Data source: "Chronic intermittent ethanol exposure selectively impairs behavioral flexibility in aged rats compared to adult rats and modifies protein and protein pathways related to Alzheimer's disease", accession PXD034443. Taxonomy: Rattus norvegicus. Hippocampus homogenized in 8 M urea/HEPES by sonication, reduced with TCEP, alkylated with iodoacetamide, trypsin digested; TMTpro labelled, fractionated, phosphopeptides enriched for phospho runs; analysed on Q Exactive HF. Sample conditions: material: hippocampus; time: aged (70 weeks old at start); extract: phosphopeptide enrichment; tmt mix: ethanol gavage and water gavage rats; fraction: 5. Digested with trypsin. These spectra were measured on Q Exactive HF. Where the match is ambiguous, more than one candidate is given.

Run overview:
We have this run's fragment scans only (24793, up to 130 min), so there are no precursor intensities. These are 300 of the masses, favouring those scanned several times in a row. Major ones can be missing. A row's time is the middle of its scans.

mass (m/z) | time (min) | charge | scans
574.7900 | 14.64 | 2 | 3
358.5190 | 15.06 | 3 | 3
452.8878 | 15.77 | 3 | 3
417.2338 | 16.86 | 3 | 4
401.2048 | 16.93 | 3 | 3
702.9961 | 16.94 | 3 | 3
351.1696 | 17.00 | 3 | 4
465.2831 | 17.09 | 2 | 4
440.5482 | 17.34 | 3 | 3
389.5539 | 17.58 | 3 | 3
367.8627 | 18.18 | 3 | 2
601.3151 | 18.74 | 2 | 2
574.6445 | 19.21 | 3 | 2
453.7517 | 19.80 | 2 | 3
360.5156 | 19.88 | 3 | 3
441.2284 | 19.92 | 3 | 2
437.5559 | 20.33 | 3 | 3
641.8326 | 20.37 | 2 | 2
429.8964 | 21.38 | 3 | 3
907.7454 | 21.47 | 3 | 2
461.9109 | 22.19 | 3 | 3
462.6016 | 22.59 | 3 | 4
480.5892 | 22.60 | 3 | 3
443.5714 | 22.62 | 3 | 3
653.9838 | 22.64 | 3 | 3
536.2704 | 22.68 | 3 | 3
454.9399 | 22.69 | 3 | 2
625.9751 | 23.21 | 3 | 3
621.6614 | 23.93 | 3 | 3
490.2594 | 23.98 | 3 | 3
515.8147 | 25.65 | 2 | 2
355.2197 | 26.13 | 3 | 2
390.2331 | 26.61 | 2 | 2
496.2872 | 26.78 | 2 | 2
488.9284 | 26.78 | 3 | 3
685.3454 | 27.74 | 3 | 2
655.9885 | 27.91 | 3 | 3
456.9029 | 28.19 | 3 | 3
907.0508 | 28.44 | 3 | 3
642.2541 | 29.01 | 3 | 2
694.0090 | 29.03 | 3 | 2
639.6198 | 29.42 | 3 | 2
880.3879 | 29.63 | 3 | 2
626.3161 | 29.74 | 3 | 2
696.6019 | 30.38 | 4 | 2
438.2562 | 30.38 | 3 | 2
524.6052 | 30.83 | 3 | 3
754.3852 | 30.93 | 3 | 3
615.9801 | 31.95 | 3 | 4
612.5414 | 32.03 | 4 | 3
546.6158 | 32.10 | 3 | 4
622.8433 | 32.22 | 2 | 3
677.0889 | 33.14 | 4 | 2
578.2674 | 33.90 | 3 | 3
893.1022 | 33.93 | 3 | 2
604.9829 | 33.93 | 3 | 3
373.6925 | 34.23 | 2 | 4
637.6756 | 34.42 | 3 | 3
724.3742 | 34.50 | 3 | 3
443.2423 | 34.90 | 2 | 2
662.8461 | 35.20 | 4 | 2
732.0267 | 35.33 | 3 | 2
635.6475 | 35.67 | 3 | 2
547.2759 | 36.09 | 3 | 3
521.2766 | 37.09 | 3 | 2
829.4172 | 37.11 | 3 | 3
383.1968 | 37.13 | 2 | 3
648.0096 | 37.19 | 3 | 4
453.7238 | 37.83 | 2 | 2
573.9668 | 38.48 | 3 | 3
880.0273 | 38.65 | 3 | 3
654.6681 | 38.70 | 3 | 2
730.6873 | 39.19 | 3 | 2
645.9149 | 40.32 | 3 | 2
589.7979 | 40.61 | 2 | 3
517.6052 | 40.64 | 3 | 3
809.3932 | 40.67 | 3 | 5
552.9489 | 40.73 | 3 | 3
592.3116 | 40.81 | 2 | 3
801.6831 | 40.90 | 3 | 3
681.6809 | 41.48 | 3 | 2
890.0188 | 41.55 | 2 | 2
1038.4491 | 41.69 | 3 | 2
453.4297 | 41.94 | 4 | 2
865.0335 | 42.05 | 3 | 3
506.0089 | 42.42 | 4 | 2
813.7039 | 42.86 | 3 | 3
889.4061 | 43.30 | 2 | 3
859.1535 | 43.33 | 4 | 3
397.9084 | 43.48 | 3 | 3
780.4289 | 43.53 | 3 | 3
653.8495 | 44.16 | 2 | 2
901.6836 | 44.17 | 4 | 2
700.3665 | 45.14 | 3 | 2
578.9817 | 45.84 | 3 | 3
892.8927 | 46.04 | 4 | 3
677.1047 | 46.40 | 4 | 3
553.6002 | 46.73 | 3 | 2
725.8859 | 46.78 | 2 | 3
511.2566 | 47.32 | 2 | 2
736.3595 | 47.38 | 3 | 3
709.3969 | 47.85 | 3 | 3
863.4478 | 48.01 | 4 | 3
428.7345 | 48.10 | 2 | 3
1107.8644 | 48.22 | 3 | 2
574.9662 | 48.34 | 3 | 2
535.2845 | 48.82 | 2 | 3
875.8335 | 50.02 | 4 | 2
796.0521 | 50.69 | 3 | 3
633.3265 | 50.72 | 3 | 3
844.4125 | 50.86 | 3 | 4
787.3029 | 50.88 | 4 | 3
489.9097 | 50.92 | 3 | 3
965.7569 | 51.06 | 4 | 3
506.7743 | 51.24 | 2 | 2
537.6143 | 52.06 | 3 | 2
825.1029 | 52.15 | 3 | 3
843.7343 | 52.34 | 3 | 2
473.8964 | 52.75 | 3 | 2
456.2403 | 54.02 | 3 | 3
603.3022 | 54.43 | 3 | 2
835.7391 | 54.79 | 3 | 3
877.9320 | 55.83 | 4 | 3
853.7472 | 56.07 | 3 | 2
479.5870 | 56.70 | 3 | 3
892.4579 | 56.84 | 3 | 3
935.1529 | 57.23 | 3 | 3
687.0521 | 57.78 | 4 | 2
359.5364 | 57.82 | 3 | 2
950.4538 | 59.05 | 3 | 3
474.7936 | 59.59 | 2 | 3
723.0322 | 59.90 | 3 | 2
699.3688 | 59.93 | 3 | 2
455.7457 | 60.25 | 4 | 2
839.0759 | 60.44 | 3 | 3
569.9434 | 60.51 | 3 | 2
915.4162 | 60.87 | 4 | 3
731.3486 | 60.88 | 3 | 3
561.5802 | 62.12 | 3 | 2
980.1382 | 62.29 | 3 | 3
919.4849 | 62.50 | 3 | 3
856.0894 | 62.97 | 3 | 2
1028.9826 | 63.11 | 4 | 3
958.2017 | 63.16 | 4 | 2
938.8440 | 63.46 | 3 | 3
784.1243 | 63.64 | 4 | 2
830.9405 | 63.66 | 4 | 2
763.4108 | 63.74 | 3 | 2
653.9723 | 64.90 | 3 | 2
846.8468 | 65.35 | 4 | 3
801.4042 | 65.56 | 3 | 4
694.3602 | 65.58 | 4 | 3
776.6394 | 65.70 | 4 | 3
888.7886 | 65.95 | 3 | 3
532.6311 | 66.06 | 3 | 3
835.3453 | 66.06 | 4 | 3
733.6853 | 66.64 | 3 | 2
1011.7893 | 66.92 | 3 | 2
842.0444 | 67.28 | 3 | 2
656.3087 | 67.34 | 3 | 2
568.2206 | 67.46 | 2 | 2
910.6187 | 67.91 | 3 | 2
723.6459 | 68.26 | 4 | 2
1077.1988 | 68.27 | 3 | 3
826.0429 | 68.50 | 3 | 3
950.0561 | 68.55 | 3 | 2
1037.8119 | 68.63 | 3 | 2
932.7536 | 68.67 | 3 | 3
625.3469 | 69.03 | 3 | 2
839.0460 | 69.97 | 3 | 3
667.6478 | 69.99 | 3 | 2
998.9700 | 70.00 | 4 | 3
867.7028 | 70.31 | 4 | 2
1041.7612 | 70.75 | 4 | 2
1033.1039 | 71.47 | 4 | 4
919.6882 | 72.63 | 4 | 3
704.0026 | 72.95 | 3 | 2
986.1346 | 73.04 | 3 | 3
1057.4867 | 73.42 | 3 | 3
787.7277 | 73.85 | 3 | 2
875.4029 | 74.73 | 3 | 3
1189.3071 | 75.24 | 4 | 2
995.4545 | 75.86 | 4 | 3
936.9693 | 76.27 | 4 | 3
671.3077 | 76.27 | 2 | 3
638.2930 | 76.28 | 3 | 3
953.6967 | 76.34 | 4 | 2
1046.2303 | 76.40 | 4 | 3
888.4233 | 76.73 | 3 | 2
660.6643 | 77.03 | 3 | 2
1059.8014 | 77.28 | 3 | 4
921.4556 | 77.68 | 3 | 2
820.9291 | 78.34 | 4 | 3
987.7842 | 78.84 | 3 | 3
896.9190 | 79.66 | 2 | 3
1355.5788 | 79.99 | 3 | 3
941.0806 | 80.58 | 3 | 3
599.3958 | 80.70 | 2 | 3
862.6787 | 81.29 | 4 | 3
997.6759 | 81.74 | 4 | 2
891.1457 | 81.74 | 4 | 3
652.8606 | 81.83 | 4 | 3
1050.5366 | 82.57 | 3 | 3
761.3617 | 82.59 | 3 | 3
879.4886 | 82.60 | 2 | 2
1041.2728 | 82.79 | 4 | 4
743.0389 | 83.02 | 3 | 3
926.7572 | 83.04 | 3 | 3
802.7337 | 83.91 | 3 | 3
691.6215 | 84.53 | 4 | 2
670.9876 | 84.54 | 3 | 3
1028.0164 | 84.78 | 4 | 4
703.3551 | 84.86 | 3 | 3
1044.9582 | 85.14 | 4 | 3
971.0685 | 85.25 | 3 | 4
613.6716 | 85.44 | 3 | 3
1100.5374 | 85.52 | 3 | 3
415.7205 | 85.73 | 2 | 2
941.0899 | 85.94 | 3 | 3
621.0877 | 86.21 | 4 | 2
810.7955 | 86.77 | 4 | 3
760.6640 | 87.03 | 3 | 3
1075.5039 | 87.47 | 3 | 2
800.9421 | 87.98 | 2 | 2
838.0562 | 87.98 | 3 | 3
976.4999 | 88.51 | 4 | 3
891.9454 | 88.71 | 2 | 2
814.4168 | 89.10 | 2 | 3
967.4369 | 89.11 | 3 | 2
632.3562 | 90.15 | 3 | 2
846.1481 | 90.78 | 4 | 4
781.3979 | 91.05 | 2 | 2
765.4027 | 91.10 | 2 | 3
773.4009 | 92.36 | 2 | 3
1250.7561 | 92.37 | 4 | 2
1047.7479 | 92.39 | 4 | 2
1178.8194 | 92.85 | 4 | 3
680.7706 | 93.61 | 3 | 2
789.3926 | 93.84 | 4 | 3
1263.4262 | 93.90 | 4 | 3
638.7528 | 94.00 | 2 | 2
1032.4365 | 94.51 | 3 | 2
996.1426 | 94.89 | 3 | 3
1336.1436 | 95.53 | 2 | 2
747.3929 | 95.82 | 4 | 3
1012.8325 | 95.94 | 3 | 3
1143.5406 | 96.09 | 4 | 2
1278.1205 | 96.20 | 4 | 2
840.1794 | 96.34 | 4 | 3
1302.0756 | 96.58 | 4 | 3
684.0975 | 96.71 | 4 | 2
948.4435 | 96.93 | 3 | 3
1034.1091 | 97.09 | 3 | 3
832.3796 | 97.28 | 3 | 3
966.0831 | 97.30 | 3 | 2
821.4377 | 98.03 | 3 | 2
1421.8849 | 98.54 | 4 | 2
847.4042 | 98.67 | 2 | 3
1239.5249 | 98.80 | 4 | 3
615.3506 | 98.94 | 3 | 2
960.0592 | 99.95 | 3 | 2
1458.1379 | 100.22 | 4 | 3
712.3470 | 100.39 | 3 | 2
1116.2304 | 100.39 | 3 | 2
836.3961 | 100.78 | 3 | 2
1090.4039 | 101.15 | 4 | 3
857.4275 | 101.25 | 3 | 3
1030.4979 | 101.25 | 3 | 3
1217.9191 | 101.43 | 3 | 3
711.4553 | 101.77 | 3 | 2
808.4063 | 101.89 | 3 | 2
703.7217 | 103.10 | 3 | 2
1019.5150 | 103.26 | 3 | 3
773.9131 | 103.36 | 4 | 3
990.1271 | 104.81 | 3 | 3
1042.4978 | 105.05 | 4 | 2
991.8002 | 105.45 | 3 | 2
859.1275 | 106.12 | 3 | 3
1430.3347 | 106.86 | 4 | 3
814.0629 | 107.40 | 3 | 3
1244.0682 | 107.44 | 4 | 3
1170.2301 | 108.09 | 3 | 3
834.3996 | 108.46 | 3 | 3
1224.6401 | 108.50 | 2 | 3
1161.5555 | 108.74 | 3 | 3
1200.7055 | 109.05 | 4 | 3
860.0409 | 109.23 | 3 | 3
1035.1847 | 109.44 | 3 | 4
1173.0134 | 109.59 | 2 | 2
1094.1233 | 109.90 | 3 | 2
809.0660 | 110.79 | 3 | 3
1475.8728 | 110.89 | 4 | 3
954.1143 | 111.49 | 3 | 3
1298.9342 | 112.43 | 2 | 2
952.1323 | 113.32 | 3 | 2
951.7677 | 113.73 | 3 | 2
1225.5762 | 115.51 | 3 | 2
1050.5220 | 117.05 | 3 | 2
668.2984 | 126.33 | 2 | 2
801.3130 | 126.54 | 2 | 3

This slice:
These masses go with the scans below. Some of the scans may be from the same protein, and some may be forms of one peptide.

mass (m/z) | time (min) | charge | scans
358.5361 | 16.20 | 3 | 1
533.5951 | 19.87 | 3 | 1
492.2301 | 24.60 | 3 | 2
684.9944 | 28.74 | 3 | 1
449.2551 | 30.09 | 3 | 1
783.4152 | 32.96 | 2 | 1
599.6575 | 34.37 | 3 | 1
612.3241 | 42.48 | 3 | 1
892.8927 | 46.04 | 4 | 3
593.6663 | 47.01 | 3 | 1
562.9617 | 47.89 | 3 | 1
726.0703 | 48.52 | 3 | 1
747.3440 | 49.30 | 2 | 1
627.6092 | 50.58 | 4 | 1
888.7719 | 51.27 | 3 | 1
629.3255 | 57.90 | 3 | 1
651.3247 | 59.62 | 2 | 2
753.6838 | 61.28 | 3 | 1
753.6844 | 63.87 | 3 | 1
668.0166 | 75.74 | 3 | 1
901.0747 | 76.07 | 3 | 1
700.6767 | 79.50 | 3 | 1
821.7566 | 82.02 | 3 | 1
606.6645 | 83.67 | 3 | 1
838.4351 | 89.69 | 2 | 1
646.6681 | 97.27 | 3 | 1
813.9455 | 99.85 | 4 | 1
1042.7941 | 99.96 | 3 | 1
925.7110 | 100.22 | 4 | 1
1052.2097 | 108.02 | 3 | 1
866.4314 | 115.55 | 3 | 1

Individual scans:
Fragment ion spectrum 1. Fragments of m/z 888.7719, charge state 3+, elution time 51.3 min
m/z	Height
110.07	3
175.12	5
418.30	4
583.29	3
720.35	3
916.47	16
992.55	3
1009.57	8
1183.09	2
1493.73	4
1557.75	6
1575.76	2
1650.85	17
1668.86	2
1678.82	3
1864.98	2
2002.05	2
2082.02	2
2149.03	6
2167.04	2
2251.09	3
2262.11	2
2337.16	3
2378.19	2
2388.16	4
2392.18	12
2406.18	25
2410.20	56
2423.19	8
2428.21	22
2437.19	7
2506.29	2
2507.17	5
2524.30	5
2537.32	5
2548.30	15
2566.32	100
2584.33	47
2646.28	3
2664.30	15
Peaks accounted for: Imm-H 110.07, y1 175.12, b1 418.30, y5 583.29, y6 720.35, y8 916.47, b7-17 992.55, b7 1009.57, y15-98 1557.75, b14-98 1650.85, b17 2082.02, y21-98 2149.03, p 2664.30
Interpretation: [TMTpro]-LSYAGGRPPSYAGS[Phospho]PVHHAAER
Conf.: very likely
Alternative assignments: [TMTpro]-LSYAGGRPPS[Phospho]YAGSPVHHAAER (long shot)
Localization is not certain.
Protein: SRC kinase signaling inhibitor 1 (Srcin1, Q9QXY2)

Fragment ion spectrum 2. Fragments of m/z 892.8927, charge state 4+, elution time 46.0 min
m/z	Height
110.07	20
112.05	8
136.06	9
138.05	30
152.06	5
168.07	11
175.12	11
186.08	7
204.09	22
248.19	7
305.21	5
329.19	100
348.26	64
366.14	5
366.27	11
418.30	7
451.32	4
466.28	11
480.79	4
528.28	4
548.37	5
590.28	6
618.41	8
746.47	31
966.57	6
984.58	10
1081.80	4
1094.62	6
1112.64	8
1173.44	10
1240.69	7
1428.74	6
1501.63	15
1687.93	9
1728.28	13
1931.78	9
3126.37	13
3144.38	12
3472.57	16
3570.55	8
Peaks accounted for: Imm-H 110.07, y1 175.12, intact tag 305.21, y3 329.19, b1 418.30, b3 618.41, b4 746.47, b6-18 966.57, b6 984.58, b7-18 1094.62, b7 1112.64, b8 1240.69, y15-98 1501.63
Interpretation: [TMTpro]-LSLQHTQQNADGQEDGESERNS[Phospho]DGSGDPGR
Conf.: long shot
Alternative assignments: [TMTpro]-LSLQHTQQNADGQEDGES[Phospho]ERNSDGSGDPGR (long shot); [TMTpro]-LSLQHTQQNADGQEDGESERNSDGS[Phospho]GDPGR (long shot)
Localization is not certain.
Protein: Carboxyl-terminal PDZ ligand of neuronal nitric oxide synthase protein (Nos1ap, O54960)

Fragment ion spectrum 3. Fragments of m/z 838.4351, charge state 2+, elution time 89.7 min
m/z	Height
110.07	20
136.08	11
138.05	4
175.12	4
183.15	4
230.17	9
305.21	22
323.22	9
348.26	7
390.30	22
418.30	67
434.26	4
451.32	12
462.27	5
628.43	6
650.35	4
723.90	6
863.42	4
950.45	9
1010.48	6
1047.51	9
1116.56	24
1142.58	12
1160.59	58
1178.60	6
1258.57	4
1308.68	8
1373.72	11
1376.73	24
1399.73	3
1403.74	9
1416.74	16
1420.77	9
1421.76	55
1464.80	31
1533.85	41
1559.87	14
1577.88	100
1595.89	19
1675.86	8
Peaks accounted for: intact tag 305.21, a1 390.30, b1 418.30, y4 462.27, b3 628.43, y6 650.35, b12-98(2+) 723.90, y9-98 863.42, y10-98 950.45, y12-98 1160.59, y12 1258.57, p 1675.86
Interpretation: [TMTpro]-LPISS[Phospho]GSTSSSRI
Conf.: toss-up
Alternative assignments: [TMTpro]-LPISSGS[Phospho]TSSSRI (long shot); [TMTpro]-LPIS[Phospho]SGSTSSSRI (long shot)
Localization is not certain.
Protein: Adhesion G-protein coupled receptor G1 (Adgrg1, Q8K3V3)

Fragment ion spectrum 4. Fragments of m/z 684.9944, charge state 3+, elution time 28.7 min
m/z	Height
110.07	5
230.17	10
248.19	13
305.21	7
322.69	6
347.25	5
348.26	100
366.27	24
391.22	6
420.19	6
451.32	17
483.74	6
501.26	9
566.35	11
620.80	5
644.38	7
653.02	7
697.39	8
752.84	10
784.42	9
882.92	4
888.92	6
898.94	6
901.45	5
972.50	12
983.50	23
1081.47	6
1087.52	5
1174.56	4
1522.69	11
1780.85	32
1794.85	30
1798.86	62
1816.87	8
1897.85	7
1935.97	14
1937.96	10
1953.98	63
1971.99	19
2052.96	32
Peaks accounted for: Imm-H 110.07, intact tag 305.21, b3-98(2+) 322.69, b4-98(2+) 391.22, y1 451.32, y2 566.35, b3-98 644.38, y3 697.39, b11-98(2+) 752.84, y4 784.42, y6 972.50, b6-98 983.50, b6 1081.47, y7 1087.52, y8 1174.56, p 2052.96
Interpretation: [TMTpro]-RNS[Phospho]HSDSTSMDK[TMTpro]
Conf.: near certain
Protein: Adhesion G protein-coupled receptor G6 (Adgrg6, A0A8I6ALD7)

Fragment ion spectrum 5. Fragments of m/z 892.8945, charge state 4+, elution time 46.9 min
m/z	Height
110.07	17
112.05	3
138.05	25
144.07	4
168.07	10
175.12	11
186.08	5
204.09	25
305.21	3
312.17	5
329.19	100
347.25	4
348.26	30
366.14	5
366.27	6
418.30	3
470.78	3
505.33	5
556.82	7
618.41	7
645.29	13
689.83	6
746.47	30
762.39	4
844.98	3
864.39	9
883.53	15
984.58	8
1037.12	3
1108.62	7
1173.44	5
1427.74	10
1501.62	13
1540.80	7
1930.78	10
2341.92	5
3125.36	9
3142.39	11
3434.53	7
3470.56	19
Peaks accounted for: Imm-H 110.07, y1 175.12, intact tag 305.21, y3-17 312.17, y3 329.19, b1 418.30, b2 505.33, b7(2+) 556.82, b3 618.41, y7 645.29, b4 746.47, b11-17(2+) 762.39, b5 883.53, b6 984.58, y15-98 1501.62, b11 1540.80, y19-98 1930.78, b27-98 3142.39
Interpretation: [TMTpro]-LSLQHTQQNADGQEDGES[Phospho]ERNSDGSGDPGR
Conf.: toss-up
Alternative assignments: [TMTpro]-LSLQHTQQNADGQEDGESERNS[Phospho]DGSGDPGR (toss-up)
Localization is not certain.
Protein: Carboxyl-terminal PDZ ligand of neuronal nitric oxide synthase protein (Nos1ap, O54960)

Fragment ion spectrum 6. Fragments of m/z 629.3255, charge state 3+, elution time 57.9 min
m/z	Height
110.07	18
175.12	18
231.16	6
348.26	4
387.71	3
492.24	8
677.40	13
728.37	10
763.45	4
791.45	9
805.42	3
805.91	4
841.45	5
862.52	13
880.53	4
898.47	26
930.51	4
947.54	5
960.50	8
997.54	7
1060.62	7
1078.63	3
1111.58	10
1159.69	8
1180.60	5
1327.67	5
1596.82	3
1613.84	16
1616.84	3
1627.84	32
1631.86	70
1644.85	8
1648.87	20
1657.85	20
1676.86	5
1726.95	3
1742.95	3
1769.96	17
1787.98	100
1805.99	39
Peaks accounted for: Imm-H 110.07, y1 175.12, b1(2+) 231.16, y4 492.24, b3-98 677.40, y6 728.37, b4-98 791.45, y7 841.45, y8 898.47, b6-98 947.54, y9 997.54, b7-98 1060.62, y10 1111.58, b8-98 1159.69, y11-98 1180.60, y12-98 1327.67
Interpretation: [TMTpro]-RFS[Phospho]NVGLVHTSER
Conf.: near certain
Protein: SRC kinase signaling inhibitor 1 (Srcin1, Q9QXY2)

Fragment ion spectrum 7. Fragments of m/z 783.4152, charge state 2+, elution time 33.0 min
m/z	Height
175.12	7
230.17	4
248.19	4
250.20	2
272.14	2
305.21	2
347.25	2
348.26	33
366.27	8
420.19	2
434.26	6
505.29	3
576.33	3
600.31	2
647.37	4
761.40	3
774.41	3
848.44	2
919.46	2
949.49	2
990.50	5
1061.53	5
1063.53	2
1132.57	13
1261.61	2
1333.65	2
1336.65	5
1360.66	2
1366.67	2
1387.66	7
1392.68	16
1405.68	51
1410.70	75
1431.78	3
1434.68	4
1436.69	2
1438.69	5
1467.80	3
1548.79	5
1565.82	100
Peaks accounted for: y1 175.12, y2-17 272.14, intact tag 305.21, b1 434.26, b2 505.29, b3 576.33, y5-17 600.31, b4 647.37, p-18(2+) 774.41, b6 848.44, y8 919.46, b7 949.49, y9 990.50, y10 1061.53, b8 1063.53, y11 1132.57, p 1565.82
Interpretation: [TMTpro]-EAAASNTNTLNR
Conf.: near certain
Protein: Voltage-dependent calcium channel gamma-8 subunit (Cacng8, Q8VHW5)

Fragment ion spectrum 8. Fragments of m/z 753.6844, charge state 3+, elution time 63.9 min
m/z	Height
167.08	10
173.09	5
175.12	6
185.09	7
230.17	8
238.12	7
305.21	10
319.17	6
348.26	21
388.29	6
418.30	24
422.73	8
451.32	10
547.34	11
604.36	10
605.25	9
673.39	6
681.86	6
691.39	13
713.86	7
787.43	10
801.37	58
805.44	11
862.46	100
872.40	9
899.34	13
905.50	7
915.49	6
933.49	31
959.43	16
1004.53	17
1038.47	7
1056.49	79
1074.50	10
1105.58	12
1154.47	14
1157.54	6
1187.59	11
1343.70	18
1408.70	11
Peaks accounted for: int(PS-18) 167.08, int(AT) 173.09, y1 175.12, int(PS) 185.09, intact tag 305.21, y3 319.17, b1 418.30, b2 547.34, b3 604.36, y6-98 605.25, b4-18 673.39, b4 691.39, b5-18 787.43, y8-98 801.37, b5 805.44, b6 862.46, y9-98 872.40, y8 899.34, a7 905.50, b7-18 915.49, b7 933.49, y10-98 959.43, b8 1004.53, y11-98 1056.49, b9 1105.58, y11 1154.47, y12-98 1157.54
Interpretation: [TMTpro]-IEGSNGAATPSAPVC[Carbamidomethyl]GS[Phospho]GSR
Conf.: very likely
Protein: SRC kinase signaling inhibitor 1 (Srcin1, Q9QXY2)

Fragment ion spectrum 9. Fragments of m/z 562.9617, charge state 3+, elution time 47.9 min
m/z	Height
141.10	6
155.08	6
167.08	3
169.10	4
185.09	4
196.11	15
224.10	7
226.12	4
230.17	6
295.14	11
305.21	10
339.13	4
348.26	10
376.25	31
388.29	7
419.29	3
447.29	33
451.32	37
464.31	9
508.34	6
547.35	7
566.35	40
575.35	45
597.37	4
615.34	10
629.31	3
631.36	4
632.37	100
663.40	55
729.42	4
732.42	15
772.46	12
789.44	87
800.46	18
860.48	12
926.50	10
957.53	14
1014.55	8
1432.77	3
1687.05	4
Peaks accounted for: int(PA-28) 141.10, int(GP) 155.08, int(PA) 169.10, int(GPA) 226.12, intact tag 305.21, a1 348.26, b1 376.25, a2 419.29, b2 447.29, y1 451.32, a3 547.35, y2 566.35, b3 575.35, b4-17 615.34, b4 632.37, y3 663.40, b5 729.42, y4-98 732.42, a6 772.46, y5-98 789.44, b6 800.46, y6-98 860.48, b8-98 926.50, y7-98 957.53, y8-98 1014.55
Interpretation: [TMTpro]-AAQGPAGS[Phospho]PDK[TMTpro]
Conf.: near certain
Protein: SRC kinase signaling inhibitor 1 (Srcin1, Q9QXY2)

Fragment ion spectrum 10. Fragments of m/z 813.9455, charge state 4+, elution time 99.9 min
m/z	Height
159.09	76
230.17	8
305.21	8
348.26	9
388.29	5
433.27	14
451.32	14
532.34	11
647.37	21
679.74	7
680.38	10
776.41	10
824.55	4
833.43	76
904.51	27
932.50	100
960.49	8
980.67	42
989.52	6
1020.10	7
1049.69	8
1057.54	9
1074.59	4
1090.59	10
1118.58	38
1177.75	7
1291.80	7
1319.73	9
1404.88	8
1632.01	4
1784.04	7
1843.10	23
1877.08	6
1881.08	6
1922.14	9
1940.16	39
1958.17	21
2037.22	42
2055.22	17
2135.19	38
Peaks accounted for: Imm-W 159.09, intact tag 305.21, b1 433.27, y1 451.32, b2 532.34, b3 647.37, b4 776.41, b5 833.43, a6 904.51, b6 932.50, y3 980.67, y4-98 1049.69, a7 1090.59, b7 1118.58, y5-98 1177.75, y6-98 1291.80, y7-98 1404.88, y9-98 1632.01, y11-98 1843.10, y12-98 1940.16, y13-98 2037.22, y13 2135.19
Interpretation: [TMTpro]-QVDEGVWPPPNNLLNQS[Phospho]PK[TMTpro]K[TMTpro]
Conf.: near certain
Protein: SRC kinase signaling inhibitor 1 (Srcin1, Q9QXY2)

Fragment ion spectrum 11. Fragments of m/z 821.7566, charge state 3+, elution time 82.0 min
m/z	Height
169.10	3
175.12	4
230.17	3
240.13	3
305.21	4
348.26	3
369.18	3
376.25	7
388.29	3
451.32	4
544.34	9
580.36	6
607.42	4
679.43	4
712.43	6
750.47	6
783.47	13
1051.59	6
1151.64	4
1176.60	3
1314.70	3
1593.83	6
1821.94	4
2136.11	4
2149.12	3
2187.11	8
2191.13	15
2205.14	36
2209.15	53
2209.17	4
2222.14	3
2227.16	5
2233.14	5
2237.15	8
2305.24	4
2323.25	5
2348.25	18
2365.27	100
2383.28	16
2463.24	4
Peaks accounted for: y1 175.12, intact tag 305.21, a1 348.26, b1 376.25, b3-98 544.34, y2 607.42, y5 1051.59, b10-98 1314.70, y10 1593.83, y12 1821.94, p 2463.24
Interpretation: [TMTpro]-AVS[Phospho]VEAAERDWEEK[TMTpro]R
Conf.: very likely
Protein: SRC kinase signaling inhibitor 1 (Srcin1, Q9QXY2)
Probably mixed in: [TMTpro]-APAPAAPAAEPQAEAPVASSEQSVAVK[TMTpro]E, 4+, precursor 821.19. Ions: y2 580.36, y3 679.43, b5 712.43, y4 750.47, b6 783.47, b10 1151.64

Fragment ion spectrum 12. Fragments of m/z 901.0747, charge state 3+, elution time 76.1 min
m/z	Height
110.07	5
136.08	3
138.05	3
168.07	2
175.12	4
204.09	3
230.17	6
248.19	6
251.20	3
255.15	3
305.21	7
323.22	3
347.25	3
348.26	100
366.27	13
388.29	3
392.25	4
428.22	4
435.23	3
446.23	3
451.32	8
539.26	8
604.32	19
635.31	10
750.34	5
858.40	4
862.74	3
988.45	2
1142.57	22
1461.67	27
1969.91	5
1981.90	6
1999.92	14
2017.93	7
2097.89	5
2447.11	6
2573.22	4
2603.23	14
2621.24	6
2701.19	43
Peaks accounted for: Imm-Y 136.08, y1 175.12, y2-17 255.15, intact tag 305.21, b1 392.25, y3 435.23, b3 604.32, y5 635.31, y6 750.34, b8-98 1142.57, y13 1461.67, y18-98 1999.92, y18 2097.89, p 2701.19
Interpretation: [TMTpro]-SPDPERSS[Phospho]PPMLSADDAEYPR
Conf.: likely
Alternative assignments: [TMTpro]-SPDPERS[Phospho]SPPMLSADDAEYPR (long shot)
Localization is not certain.
Protein: a variant or close relative of SRC kinase signaling inhibitor 1 (Srcin1, Q9QXY2)

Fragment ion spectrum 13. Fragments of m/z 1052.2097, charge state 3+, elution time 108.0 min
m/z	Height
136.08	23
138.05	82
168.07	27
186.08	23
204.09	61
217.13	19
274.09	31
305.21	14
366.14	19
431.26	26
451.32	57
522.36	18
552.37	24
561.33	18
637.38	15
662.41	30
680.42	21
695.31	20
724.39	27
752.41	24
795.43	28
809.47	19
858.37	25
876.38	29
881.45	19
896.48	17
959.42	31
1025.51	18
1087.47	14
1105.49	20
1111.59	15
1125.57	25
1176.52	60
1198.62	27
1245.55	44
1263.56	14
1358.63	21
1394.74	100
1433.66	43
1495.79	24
Peaks accounted for: Imm-Y 136.08, intact tag 305.21, b2-98 431.26, y1 451.32, y2 552.37, y3-18 662.41, y3 680.42, b4-18 695.31, y4 809.47, b5-18 858.37, b5 876.38, b6-18 959.42, b7-18 1087.47, b7 1105.49, y7 1111.59, b8 1176.52, y8 1198.62, b9-18 1245.55, b9 1263.56, b10-18 1358.63, y10 1394.74, b11 1433.66, y11 1495.79
Interpretation: [TMTpro]-GS[Phospho]PSYTQASLGLLTPVSSSQEQTK[TMTpro]
Conf.: very likely
Alternative assignments: [TMTpro]-GSPSY[Phospho]TQASLGLLTPVSSSQEQTK[TMTpro] (long shot)
Localization is not certain.
Protein: Transcriptional repressor GATA binding 1 (Trps1, A0ABK0M5P6)

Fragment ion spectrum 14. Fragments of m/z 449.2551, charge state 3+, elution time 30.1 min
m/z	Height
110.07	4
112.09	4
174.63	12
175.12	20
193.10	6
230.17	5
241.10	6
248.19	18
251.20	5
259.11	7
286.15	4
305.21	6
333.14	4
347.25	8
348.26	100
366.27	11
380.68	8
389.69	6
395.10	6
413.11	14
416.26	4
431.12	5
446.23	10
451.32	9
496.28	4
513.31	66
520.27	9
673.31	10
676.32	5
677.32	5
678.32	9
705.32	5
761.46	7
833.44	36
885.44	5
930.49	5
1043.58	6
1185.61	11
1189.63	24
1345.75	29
Peaks accounted for: Imm-R-17 112.09, y1 175.12, y2-17 286.15, intact tag 305.21, y3 416.26, y4-17 496.28, y4 513.31, b4 833.44, y7 885.44, b5 930.49, b6 1043.58, p 1345.75
Interpretation: [TMTpro]-RQEDPLQR
Conf.: near certain
Protein: SRC kinase signaling inhibitor 1 (Srcin1, Q9QXY2)

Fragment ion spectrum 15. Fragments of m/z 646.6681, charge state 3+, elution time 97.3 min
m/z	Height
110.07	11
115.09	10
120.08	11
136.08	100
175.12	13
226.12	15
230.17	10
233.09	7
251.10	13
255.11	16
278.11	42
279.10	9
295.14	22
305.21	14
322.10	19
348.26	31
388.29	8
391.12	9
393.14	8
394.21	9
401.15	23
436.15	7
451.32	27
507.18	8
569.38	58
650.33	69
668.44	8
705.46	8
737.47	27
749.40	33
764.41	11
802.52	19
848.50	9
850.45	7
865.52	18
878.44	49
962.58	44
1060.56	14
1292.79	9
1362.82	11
Peaks accounted for: y1 175.12, intact tag 305.21, y5 569.38, b3 650.33, y6 668.44, y7-98 737.47, b4 749.40, a5 850.45, y8-98 865.52, b5 878.44, y9-98 962.58, y9 1060.56
Interpretation: [TMTpro]-TEDVEPQS[Phospho]VPLLAR
Conf.: near certain
Protein: Receptor-type tyrosine-protein phosphatase alpha (Ptpra, Q03348)

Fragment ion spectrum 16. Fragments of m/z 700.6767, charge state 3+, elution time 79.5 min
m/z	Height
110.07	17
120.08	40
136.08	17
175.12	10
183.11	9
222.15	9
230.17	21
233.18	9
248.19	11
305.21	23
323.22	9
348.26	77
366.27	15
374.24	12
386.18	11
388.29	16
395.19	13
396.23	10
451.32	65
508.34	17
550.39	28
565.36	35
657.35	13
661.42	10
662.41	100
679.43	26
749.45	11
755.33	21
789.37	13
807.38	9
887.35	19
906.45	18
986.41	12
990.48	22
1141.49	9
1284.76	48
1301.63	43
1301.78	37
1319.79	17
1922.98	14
Peaks accounted for: Imm-F 120.08, intact tag 305.21, y1 451.32, y2 508.34, y3 565.36, y4 662.41, y5 749.45, b6-98 807.38, b6-18 887.35, b7-98 906.45, b7-18 986.41
Interpretation: [TMTpro]-DSGS[Phospho]SSVFAESPGGK[TMTpro]
Conf.: toss-up
Alternative assignments: [TMTpro]-DS[Phospho]GSSSVFAESPGGK[TMTpro] (long shot); [TMTpro]-DSGSS[Phospho]SVFAESPGGK[TMTpro] (long shot)
Localization is not certain.
Protein: SRC kinase signaling inhibitor 1 (Srcin1, Q9QXY2)

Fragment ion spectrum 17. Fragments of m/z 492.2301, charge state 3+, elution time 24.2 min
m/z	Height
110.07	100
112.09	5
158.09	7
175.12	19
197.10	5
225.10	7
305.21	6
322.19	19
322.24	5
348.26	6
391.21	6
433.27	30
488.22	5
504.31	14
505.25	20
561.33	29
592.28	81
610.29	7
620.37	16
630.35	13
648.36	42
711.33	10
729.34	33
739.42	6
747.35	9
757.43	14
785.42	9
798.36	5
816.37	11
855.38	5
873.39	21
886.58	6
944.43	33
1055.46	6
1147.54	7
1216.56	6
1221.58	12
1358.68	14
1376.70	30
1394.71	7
Peaks accounted for: Imm-H 110.07, Imm-R-17 112.09, y1-17 158.09, y1 175.12, int(SH-28) 197.10, int(SH) 225.10, intact tag 305.21, y2 322.19, y3-98 391.21, b1 433.27, b2 504.31, y4-98 505.25, b3 561.33, y5-98 592.28, a4 620.37, b4-18 630.35, b4 648.36, y6-98 729.34, a5 757.43, b5 785.42, y7-98 816.37, y8-98 873.39, y9-98 944.43
Interpretation: [TMTpro]-QAGSHSNS[Phospho]FR
Conf.: near certain
Protein: Receptor-type tyrosine-protein phosphatase alpha (Ptpra, Q03348)

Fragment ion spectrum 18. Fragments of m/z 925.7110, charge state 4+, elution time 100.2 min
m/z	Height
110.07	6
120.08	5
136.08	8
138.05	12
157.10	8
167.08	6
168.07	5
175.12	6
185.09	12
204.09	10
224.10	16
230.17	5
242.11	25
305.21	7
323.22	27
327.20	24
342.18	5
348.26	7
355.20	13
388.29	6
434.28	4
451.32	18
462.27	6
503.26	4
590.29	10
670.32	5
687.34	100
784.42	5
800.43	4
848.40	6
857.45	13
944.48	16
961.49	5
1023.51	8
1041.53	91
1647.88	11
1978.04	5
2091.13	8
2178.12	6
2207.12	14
Peaks accounted for: Imm-H 110.07, int(PS-28) 157.10, int(PS-18) 167.08, y1 175.12, int(PS) 185.09, int(PSG-18) 224.10, int(PSG) 242.11, intact tag 305.21, y3-17 342.18, int(GLPS) 355.20, int(PPPGL) 462.27, y5 503.26, y6 590.29, y7-17 670.32, y7 687.34, y8 800.43, y9 857.45, y10 944.48, b6 1023.51, y11 1041.53, b19-98 2207.12
Interpretation: [TMTpro]-LNNLS[Phospho]PASHLASSS[Phospho]PPPGLPSGLPSGLPSGSPSR
Conf.: long shot
Alternative assignments: [TMTpro]-LNNLS[Phospho]PAS[Phospho]HLASSSPPPGLPSGLPSGLPSGSPSR (long shot); [TMTpro]-LNNLS[Phospho]PASHLAS[Phospho]SSPPPGLPSGLPSGLPSGSPSR (long shot); [TMTpro]-LNNLS[Phospho]PASHLASS[Phospho]SPPPGLPSGLPSGLPSGSPSR (long shot)
Localization is not certain.
Protein: SRC kinase signaling inhibitor 1 (Srcin1, Q9QXY2), if the peptide is right

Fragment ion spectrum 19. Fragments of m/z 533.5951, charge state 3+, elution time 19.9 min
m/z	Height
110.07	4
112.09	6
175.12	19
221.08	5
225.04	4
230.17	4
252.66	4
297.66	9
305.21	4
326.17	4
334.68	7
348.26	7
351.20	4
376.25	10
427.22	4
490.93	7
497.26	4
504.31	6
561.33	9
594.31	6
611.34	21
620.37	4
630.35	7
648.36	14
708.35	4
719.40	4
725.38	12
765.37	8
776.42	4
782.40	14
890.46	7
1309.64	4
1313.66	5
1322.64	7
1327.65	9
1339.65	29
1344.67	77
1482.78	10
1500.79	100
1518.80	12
Peaks accounted for: Imm-R-17 112.09, y1 175.12, intact tag 305.21, y7-98(2+) 334.68, a1 348.26, b1 376.25, y10-98(2+) 427.22, b2 504.31, b3 561.33, y6-98 611.34, a4 620.37, b4-18 630.35, b4 648.36, b5 719.40, y8-98 725.38, b6 776.42, y9-98 782.40, b8 890.46
Interpretation: [TMTpro]-AQGSAGGGPGGS[Phospho]RR
Conf.: near certain
Protein: Src homology 2 domain containing F (Shf, F1M4K0)

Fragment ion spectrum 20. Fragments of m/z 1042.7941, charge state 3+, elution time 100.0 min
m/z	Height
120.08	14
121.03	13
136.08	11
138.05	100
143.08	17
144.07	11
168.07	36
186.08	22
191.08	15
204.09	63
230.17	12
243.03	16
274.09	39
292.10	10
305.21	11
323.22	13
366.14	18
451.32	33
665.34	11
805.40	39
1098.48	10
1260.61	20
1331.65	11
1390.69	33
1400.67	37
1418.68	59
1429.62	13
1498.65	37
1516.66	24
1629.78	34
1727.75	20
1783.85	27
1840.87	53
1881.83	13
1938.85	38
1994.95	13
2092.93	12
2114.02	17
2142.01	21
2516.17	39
Peaks accounted for: Imm-F 120.08, Imm-Y 136.08, intact tag 305.21, b4 665.34, b6-98 805.40, b10-98 1260.61, b11-98 1331.65, b12-98 1418.68, b11 1429.62, b12-18 1498.65, b12 1516.66, b15-98 1629.78, b15 1727.75, b17-98 1783.85, b18-98 1840.87, b17 1881.83, b18 1938.85, b20-98 1994.95, b20 2092.93, b21-98 2142.01, b25-98 2516.17
Interpretation: [TMTpro]-GSSEAS[Phospho]PSRDASPGGPGGPGFASTDISMY
Conf.: very likely
Protein: Voltage-dependent calcium channel gamma-8 subunit (Cacng8, Q8VHW5)

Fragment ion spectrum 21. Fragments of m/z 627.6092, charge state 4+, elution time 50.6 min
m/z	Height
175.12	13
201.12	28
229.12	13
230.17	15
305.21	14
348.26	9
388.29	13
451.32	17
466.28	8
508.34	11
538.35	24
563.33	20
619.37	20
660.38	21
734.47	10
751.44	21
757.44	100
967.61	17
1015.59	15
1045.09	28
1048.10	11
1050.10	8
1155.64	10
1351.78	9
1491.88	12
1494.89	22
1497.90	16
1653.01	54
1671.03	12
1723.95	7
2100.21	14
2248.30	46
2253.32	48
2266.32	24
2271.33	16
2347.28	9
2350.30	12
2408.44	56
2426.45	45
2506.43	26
Peaks accounted for: y1 175.12, intact tag 305.21, y4 466.28, y5 563.33, y6 660.38, y7 757.44, b3 967.61, b7-98 1653.01
Interpretation: [TMTpro]-TEK[TMTpro]PSK[TMTpro]S[Phospho]PPPPPPR
Conf.: very likely
Alternative assignments: [TMTpro]-TEK[TMTpro]PS[Phospho]K[TMTpro]SPPPPPPR (long shot)
Localization is not certain.
Protein: SRC kinase signaling inhibitor 1 (Srcin1, Q9QXY2)

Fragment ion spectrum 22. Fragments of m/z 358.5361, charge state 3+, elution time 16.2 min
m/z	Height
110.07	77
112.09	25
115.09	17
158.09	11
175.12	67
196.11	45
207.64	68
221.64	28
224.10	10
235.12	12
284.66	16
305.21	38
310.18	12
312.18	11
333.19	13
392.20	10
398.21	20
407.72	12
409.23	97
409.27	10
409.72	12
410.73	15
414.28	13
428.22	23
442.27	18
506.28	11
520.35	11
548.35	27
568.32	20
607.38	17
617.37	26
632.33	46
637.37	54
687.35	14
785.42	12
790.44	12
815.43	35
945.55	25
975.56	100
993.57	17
Peaks accounted for: Imm-H 110.07, Imm-R-17 112.09, y1-17 158.09, y1 175.12, b1(2+) 221.64, int(GS[Dehydrated]P) 224.10, b3(2+) 284.66, intact tag 305.21, y2 312.18, b4(2+) 333.19, y3-17 392.20, y3 409.23, a1 414.28, b1 442.27, y4 506.28, b3 568.32, y6 632.33
Interpretation: [TMTpro]-HGS[Dehydrated]PPHR
Conf.: very likely
Protein: Src homology 2 domain containing F (Shf, F1M4K0)

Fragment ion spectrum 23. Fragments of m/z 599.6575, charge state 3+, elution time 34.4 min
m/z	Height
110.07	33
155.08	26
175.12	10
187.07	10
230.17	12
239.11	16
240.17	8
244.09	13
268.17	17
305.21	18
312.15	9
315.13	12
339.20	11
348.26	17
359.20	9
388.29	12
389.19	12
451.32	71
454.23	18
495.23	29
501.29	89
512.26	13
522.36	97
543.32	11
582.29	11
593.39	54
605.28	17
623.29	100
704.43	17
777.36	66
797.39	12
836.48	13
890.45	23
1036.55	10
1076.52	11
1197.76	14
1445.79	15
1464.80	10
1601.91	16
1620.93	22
Peaks accounted for: Imm-H 110.07, int(PG) 155.08, int(AD) 187.07, b2 239.11, int(DQ) 244.09, int(PGL) 268.17, intact tag 305.21, b6(2+) 312.15, int(ADQ) 315.13, int(PGLA) 339.20, b8(2+) 389.19, y1 451.32, int(PGLAD) 454.23, b5 495.23, y2 522.36, int(PGLADQ) 582.29, y3 593.39, b6-18 605.28, b6 623.29, y4-17 704.43, b8 777.36, y5 836.48, b9 890.45, b11 1076.52
Interpretation: HTQGAQPGLADQAAK[TMTpro]
Conf.: near certain
Protein: SRC kinase signaling inhibitor 1 (Srcin1, Q9QXY2)

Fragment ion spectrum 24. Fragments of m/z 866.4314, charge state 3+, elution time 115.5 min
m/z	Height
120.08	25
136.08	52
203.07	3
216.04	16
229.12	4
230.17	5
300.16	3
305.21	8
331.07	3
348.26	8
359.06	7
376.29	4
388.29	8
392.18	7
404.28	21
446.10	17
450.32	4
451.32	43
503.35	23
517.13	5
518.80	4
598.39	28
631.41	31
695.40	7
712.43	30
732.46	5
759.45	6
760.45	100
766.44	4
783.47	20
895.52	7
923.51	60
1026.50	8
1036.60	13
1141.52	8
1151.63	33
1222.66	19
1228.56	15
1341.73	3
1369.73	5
Peaks accounted for: Imm-F 120.08, Imm-Y 136.08, int(SD) 203.07, Imm-Y(ph) 216.04, int(ID) 229.12, int(IDA) 300.16, intact tag 305.21, int(DY[Phospho]-28) 331.07, int(DY[Phospho]) 359.06, a1 376.29, int(YID) 392.18, b1 404.28, int(SDY[Phospho]) 446.10, y1 451.32, b2 503.35, int(SDY[Phospho]A) 517.13, y2 598.39, b3 631.41, y3-17 695.40, y3 712.43, a4 732.46, b4 760.45, y4-17 766.44, y4 783.47, a5 895.52, b5 923.51, y5 1026.50, b6 1036.60, y6 1141.52, b7 1151.63, b8 1222.66, y7 1228.56, a9 1341.73, b9 1369.73
Interpretation: [TMTpro]-VVQEYIDAFSDY[Phospho]ANFK[TMTpro]
Conf.: near certain
Protein: Receptor-type tyrosine-protein phosphatase alpha (Ptpra, Q03348)

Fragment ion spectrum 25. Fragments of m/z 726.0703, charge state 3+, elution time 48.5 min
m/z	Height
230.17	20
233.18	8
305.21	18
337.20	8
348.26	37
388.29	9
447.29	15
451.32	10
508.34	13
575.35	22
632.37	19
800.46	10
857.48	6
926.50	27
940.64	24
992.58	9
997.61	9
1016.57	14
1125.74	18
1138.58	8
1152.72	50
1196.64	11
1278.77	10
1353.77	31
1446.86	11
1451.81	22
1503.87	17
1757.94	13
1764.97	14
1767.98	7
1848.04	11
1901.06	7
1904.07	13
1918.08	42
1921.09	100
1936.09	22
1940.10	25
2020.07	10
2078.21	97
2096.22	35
Compared with scan 9, the neutral mass is about 489.33 Da heavier. Recurring here: scan 9's b2, b3, b4, b6 and y1. Moved by the same mass: scan 9's y3 to 1152.72 (y5 here).
Peaks accounted for: intact tag 305.21, a1 348.26, b2 447.29, y1 451.32, y2 508.34, b3 575.35, b4 632.37, b6 800.46, b7 857.48, b8-98 926.50, y3 940.64, b10-98 1138.58, y5 1152.72, y7-98 1278.77, y9-98 1446.86, y10-98 1503.87
Interpretation: [TMTpro]-AAQGPAGS[Phospho]PDK[TMTpro]GK[TMTpro]
Conf.: near certain
Protein: SRC kinase signaling inhibitor 1 (Srcin1, Q9QXY2)

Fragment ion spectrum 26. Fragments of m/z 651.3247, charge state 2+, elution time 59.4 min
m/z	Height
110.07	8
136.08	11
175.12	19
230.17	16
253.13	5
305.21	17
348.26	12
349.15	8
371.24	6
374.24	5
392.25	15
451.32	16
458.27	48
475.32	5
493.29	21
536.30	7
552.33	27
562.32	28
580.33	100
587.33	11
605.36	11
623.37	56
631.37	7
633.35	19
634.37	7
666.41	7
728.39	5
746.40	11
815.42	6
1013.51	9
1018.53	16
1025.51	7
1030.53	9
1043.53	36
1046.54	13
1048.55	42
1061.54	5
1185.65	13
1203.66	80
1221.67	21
Peaks accounted for: y1 175.12, intact tag 305.21, y3 371.24, y4 458.27, b2 475.32, b4-98 631.37, b5-98 746.40
Interpretation: [TMTpro]-GLS[Phospho]SDSPVR
Conf.: toss-up
Alternative assignments: [TMTpro]-GLSS[Phospho]DSPVR (toss-up)
Localization is not certain.
Protein: CDGSH iron-sulfur domain-containing protein 1 (Cisd1, B0K020)

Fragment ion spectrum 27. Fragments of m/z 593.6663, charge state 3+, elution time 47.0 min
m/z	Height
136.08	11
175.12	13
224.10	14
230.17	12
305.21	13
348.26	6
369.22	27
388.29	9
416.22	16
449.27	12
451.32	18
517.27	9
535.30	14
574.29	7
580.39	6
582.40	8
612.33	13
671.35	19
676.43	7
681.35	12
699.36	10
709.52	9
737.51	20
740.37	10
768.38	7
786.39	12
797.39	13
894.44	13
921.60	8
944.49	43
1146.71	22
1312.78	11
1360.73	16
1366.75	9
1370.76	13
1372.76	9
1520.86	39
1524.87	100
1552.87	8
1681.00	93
Peaks accounted for: y1 175.12, intact tag 305.21, y3 369.22, y5-98 535.30, a1 709.52, b1 737.51, b3 921.60, y9-98 944.49, b5 1146.71, b7-98 1312.78
Interpretation: [TMTpro]-K[TMTpro]PSPQPS[Phospho]PPR
Conf.: near certain
Protein: Cyclin-K (Ccnk, A1L1L5)

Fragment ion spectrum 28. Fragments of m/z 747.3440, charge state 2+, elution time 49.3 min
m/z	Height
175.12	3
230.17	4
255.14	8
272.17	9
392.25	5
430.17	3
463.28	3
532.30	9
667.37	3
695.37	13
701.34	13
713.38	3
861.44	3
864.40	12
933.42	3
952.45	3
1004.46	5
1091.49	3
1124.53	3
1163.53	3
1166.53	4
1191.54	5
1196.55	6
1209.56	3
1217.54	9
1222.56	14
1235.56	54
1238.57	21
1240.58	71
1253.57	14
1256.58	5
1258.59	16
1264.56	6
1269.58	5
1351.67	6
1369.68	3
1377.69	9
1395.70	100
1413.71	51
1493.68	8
Peaks accounted for: y1 175.12, y2-17 255.14, y2 272.17, b1 392.25, b2 463.28, b3-98 532.30, b4-98 695.37, y6 701.34, y7 864.40, y8-98 933.42, b6-98 952.45, y9-98 1004.46, b8-98 1124.53, p 1493.68
Interpretation: [TMTpro]-SAS[Phospho]YPC[Carbamidomethyl]ATPR
Conf.: near certain
Protein: Autophagy-related protein 9A (Atg9a, Q5FWU3)

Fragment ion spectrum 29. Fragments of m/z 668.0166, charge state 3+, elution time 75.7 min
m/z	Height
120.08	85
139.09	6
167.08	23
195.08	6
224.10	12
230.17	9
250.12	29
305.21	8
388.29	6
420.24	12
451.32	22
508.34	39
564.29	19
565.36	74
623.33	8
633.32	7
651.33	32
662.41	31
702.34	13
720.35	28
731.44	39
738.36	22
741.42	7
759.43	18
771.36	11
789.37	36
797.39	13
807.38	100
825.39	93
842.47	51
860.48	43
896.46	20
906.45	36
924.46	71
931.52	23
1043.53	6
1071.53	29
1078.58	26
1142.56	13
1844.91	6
Peaks accounted for: Imm-F 120.08, int(S[Dehydrated]P-28) 139.09, int(S[Dehydrated]P) 167.08, int(S[Dehydrated]PG) 224.10, intact tag 305.21, b1 420.24, y1 451.32, y2 508.34, b3 564.29, y3 565.36, a4 623.33, b4-18 633.32, b4 651.33, y4 662.41, b5-18 720.35, y5 731.44, b5 738.36, a6 797.39, b6-18 807.38, b6 825.39, y6-18 842.47, y6 860.48, a7 896.46, b7-18 906.45, b7 924.46, y7 931.52, a8 1043.53, b8 1071.53, y8 1078.58, b9 1142.56
Interpretation: [TMTpro]-DSGSSSVFAES[Dehydrated]PGGK[TMTpro]
Conf.: very likely
Protein: SRC kinase signaling inhibitor 1 (Srcin1, Q9QXY2)

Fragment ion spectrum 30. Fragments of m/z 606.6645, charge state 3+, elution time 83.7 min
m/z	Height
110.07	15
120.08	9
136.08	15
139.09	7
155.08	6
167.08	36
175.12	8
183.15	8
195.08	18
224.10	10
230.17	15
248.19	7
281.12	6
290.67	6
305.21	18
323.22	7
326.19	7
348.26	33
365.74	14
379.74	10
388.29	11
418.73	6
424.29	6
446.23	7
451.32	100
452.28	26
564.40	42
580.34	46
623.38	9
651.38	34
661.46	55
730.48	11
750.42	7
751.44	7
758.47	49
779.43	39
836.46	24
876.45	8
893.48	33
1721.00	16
Peaks accounted for: Imm-F 120.08, int(GP) 155.08, intact tag 305.21, y4-98(2+) 365.74, a1 424.29, y1 451.32, b1 452.28, y2 564.40, b2 580.34, a3 623.38, b3 651.38, y3 661.46, y4-98 730.48, a4 751.44, b4 779.43, b5 836.46, b6-17 876.45, b6 893.48
Interpretation: [TMTpro]-FQAQGGPS[Phospho]PLK[TMTpro]
Conf.: near certain
Protein: Adhesion G-protein coupled receptor G1 (Adgrg1, Q8K3V3)

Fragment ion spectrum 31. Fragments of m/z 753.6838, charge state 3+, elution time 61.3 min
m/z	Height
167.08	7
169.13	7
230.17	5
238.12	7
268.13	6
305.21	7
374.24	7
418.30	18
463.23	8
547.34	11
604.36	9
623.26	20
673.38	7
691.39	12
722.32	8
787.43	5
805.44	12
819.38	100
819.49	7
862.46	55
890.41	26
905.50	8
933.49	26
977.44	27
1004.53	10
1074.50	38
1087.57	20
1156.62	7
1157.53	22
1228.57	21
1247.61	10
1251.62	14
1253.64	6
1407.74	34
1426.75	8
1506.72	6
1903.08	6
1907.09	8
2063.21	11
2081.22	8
The same precursor as scan 8, but 3 min earlier. A modification may sit on another residue here, which would move the fragments between the two sites. Shared peaks include that scan's b1, b2, b3, b4, b5, b6, b7 and b8.
Peaks accounted for: intact tag 305.21, b1 418.30, y5 463.23, b2 547.34, b3 604.36, y6 623.26, b4-18 673.38, b4 691.39, y7 722.32, b5-18 787.43, b5 805.44, y8 819.38, b6 862.46, y9 890.41, a7 905.50, b7 933.49, y10 977.44, b8 1004.53, y11 1074.50, b9-98 1087.57, y12-98 1157.53, y13-98 1228.57
Interpretation: [TMTpro]-IEGSNGAAT[Phospho]PSAPVC[Carbamidomethyl]GSGSR
Conf.: near certain
Protein: SRC kinase signaling inhibitor 1 (Srcin1, Q9QXY2)

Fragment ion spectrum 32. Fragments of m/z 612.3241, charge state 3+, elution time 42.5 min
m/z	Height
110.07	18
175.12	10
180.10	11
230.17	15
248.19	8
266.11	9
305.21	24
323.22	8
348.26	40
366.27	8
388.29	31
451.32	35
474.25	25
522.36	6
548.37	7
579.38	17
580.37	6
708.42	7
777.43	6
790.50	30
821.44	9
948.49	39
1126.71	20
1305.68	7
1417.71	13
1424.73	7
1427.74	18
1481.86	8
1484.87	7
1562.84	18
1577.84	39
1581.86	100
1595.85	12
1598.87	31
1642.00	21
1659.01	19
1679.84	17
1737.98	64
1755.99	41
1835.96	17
Peaks accounted for: intact tag 305.21, y1 451.32, b7-98(2+) 474.25, y2 580.37, y4 790.50, b5 821.44
Interpretation: [TMTpro]-GSSERGS[Phospho]PIEK[TMTpro]
Conf.: likely
Protein: Transcriptional repressor GATA binding 1 (Trps1, A0ABK0M5P6), if the peptide is right

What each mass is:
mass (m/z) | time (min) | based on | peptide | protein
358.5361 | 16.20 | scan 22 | [TMTpro]-HGS[Dehydrated]PPHR | Shf
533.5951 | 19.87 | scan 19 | [TMTpro]-AQGSAGGGPGGS[Phospho]RR | Shf
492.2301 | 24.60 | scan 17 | [TMTpro]-QAGSHSNS[Phospho]FR | Ptpra
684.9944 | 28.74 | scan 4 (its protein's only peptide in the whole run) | [TMTpro]-RNS[Phospho]HSDSTSMDK[TMTpro] | Adgrg6 (rests on one peptide)
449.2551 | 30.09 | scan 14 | [TMTpro]-RQEDPLQR | Srcin1
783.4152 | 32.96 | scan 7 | [TMTpro]-EAAASNTNTLNR | Cacng8
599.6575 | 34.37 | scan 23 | HTQGAQPGLADQAAK[TMTpro] | Srcin1
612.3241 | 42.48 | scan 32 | [TMTpro]-GSSERGS[Phospho]PIEK[TMTpro] (uncertain) | Trps1, if the peptide is right
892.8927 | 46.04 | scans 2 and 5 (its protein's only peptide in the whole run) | [TMTpro]-LSLQHTQQNADGQEDGES[Phospho]ERNSDGSGDPGR (site uncertain) | Nos1ap (rests on one peptide)
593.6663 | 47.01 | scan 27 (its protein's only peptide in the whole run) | [TMTpro]-K[TMTpro]PSPQPS[Phospho]PPR | Ccnk (rests on one peptide)
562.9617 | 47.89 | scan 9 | [TMTpro]-AAQGPAGS[Phospho]PDK[TMTpro] | Srcin1
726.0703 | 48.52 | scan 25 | [TMTpro]-AAQGPAGS[Phospho]PDK[TMTpro]GK[TMTpro] | Srcin1
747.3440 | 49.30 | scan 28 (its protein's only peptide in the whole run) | [TMTpro]-SAS[Phospho]YPC[Carbamidomethyl]ATPR | Atg9a (rests on one peptide)
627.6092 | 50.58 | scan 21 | [TMTpro]-TEK[TMTpro]PSK[TMTpro]S[Phospho]PPPPPPR (site uncertain) | Srcin1
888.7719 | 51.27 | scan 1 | [TMTpro]-LSYAGGRPPSYAGS[Phospho]PVHHAAER (site uncertain) | Srcin1
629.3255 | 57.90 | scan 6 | [TMTpro]-RFS[Phospho]NVGLVHTSER | Srcin1
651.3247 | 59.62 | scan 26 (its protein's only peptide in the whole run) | [TMTpro]-GLS[Phospho]SDSPVR (site uncertain) | Cisd1 (rests on one peptide)
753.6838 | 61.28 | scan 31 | [TMTpro]-IEGSNGAAT[Phospho]PSAPVC[Carbamidomethyl]GSGSR | Srcin1
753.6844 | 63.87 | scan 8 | [TMTpro]-IEGSNGAATPSAPVC[Carbamidomethyl]GS[Phospho]GSR | Srcin1
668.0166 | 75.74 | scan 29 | [TMTpro]-DSGSSSVFAES[Dehydrated]PGGK[TMTpro] | Srcin1
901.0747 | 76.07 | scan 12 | [TMTpro]-SPDPERSS[Phospho]PPMLSADDAEYPR (site uncertain) | a variant or close relative of Srcin1
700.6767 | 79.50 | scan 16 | [TMTpro]-DSGS[Phospho]SSVFAESPGGK[TMTpro] (site uncertain) | Srcin1
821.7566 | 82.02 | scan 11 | [TMTpro]-AVS[Phospho]VEAAERDWEEK[TMTpro]R | Srcin1
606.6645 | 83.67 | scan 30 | [TMTpro]-FQAQGGPS[Phospho]PLK[TMTpro] | Adgrg1
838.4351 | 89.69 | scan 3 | [TMTpro]-LPISS[Phospho]GSTSSSRI (site uncertain) | Adgrg1
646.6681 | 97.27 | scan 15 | [TMTpro]-TEDVEPQS[Phospho]VPLLAR | Ptpra
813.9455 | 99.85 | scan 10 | [TMTpro]-QVDEGVWPPPNNLLNQS[Phospho]PK[TMTpro]K[TMTpro] | Srcin1
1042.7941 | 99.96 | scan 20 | [TMTpro]-GSSEAS[Phospho]PSRDASPGGPGGPGFASTDISMY | Cacng8
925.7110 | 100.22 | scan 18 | [TMTpro]-LNNLS[Phospho]PASHLASSS[Phospho]PPPGLPSGLPSGLPSGSPSR (only a guess) | Srcin1, if the peptide is right
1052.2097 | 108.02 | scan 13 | [TMTpro]-GS[Phospho]PSYTQASLGLLTPVSSSQEQTK[TMTpro] (site uncertain) | Trps1
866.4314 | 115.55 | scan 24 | [TMTpro]-VVQEYIDAFSDY[Phospho]ANFK[TMTpro] | Ptpra

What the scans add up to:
- Scans 1, 6, 8, 9, 10, 11, 12, 14, 16, 21, 23, 25, 29 and 31: 12 peptides of SRC kinase signaling inhibitor 1 (Srcin1, Q9QXY2) or of its close relatives. Scan 18 may belong here too.
- Scans 3 and 30: 2 peptides of Adhesion G-protein coupled receptor G1 (Adgrg1, Q8K3V3). These scans cover residues 657-667 and 675-687 of its 687 residues.
- Scans 7 and 20: 2 peptides of Voltage-dependent calcium channel gamma-8 subunit (Cacng8, Q8VHW5). These scans cover residues 279-307 and 405-416 of its 421 residues.
- Scans 15, 17 and 24: 3 peptides of Receptor-type tyrosine-protein phosphatase alpha (Ptpra, Q03348). These scans cover residues 176-185, 191-204 and 781-796 of its 796 residues.
- Scans 19 and 22: 2 peptides of Src homology 2 domain containing F (Shf, F1M4K0). These scans cover residues 17-30 and 132-138 of its 484 residues.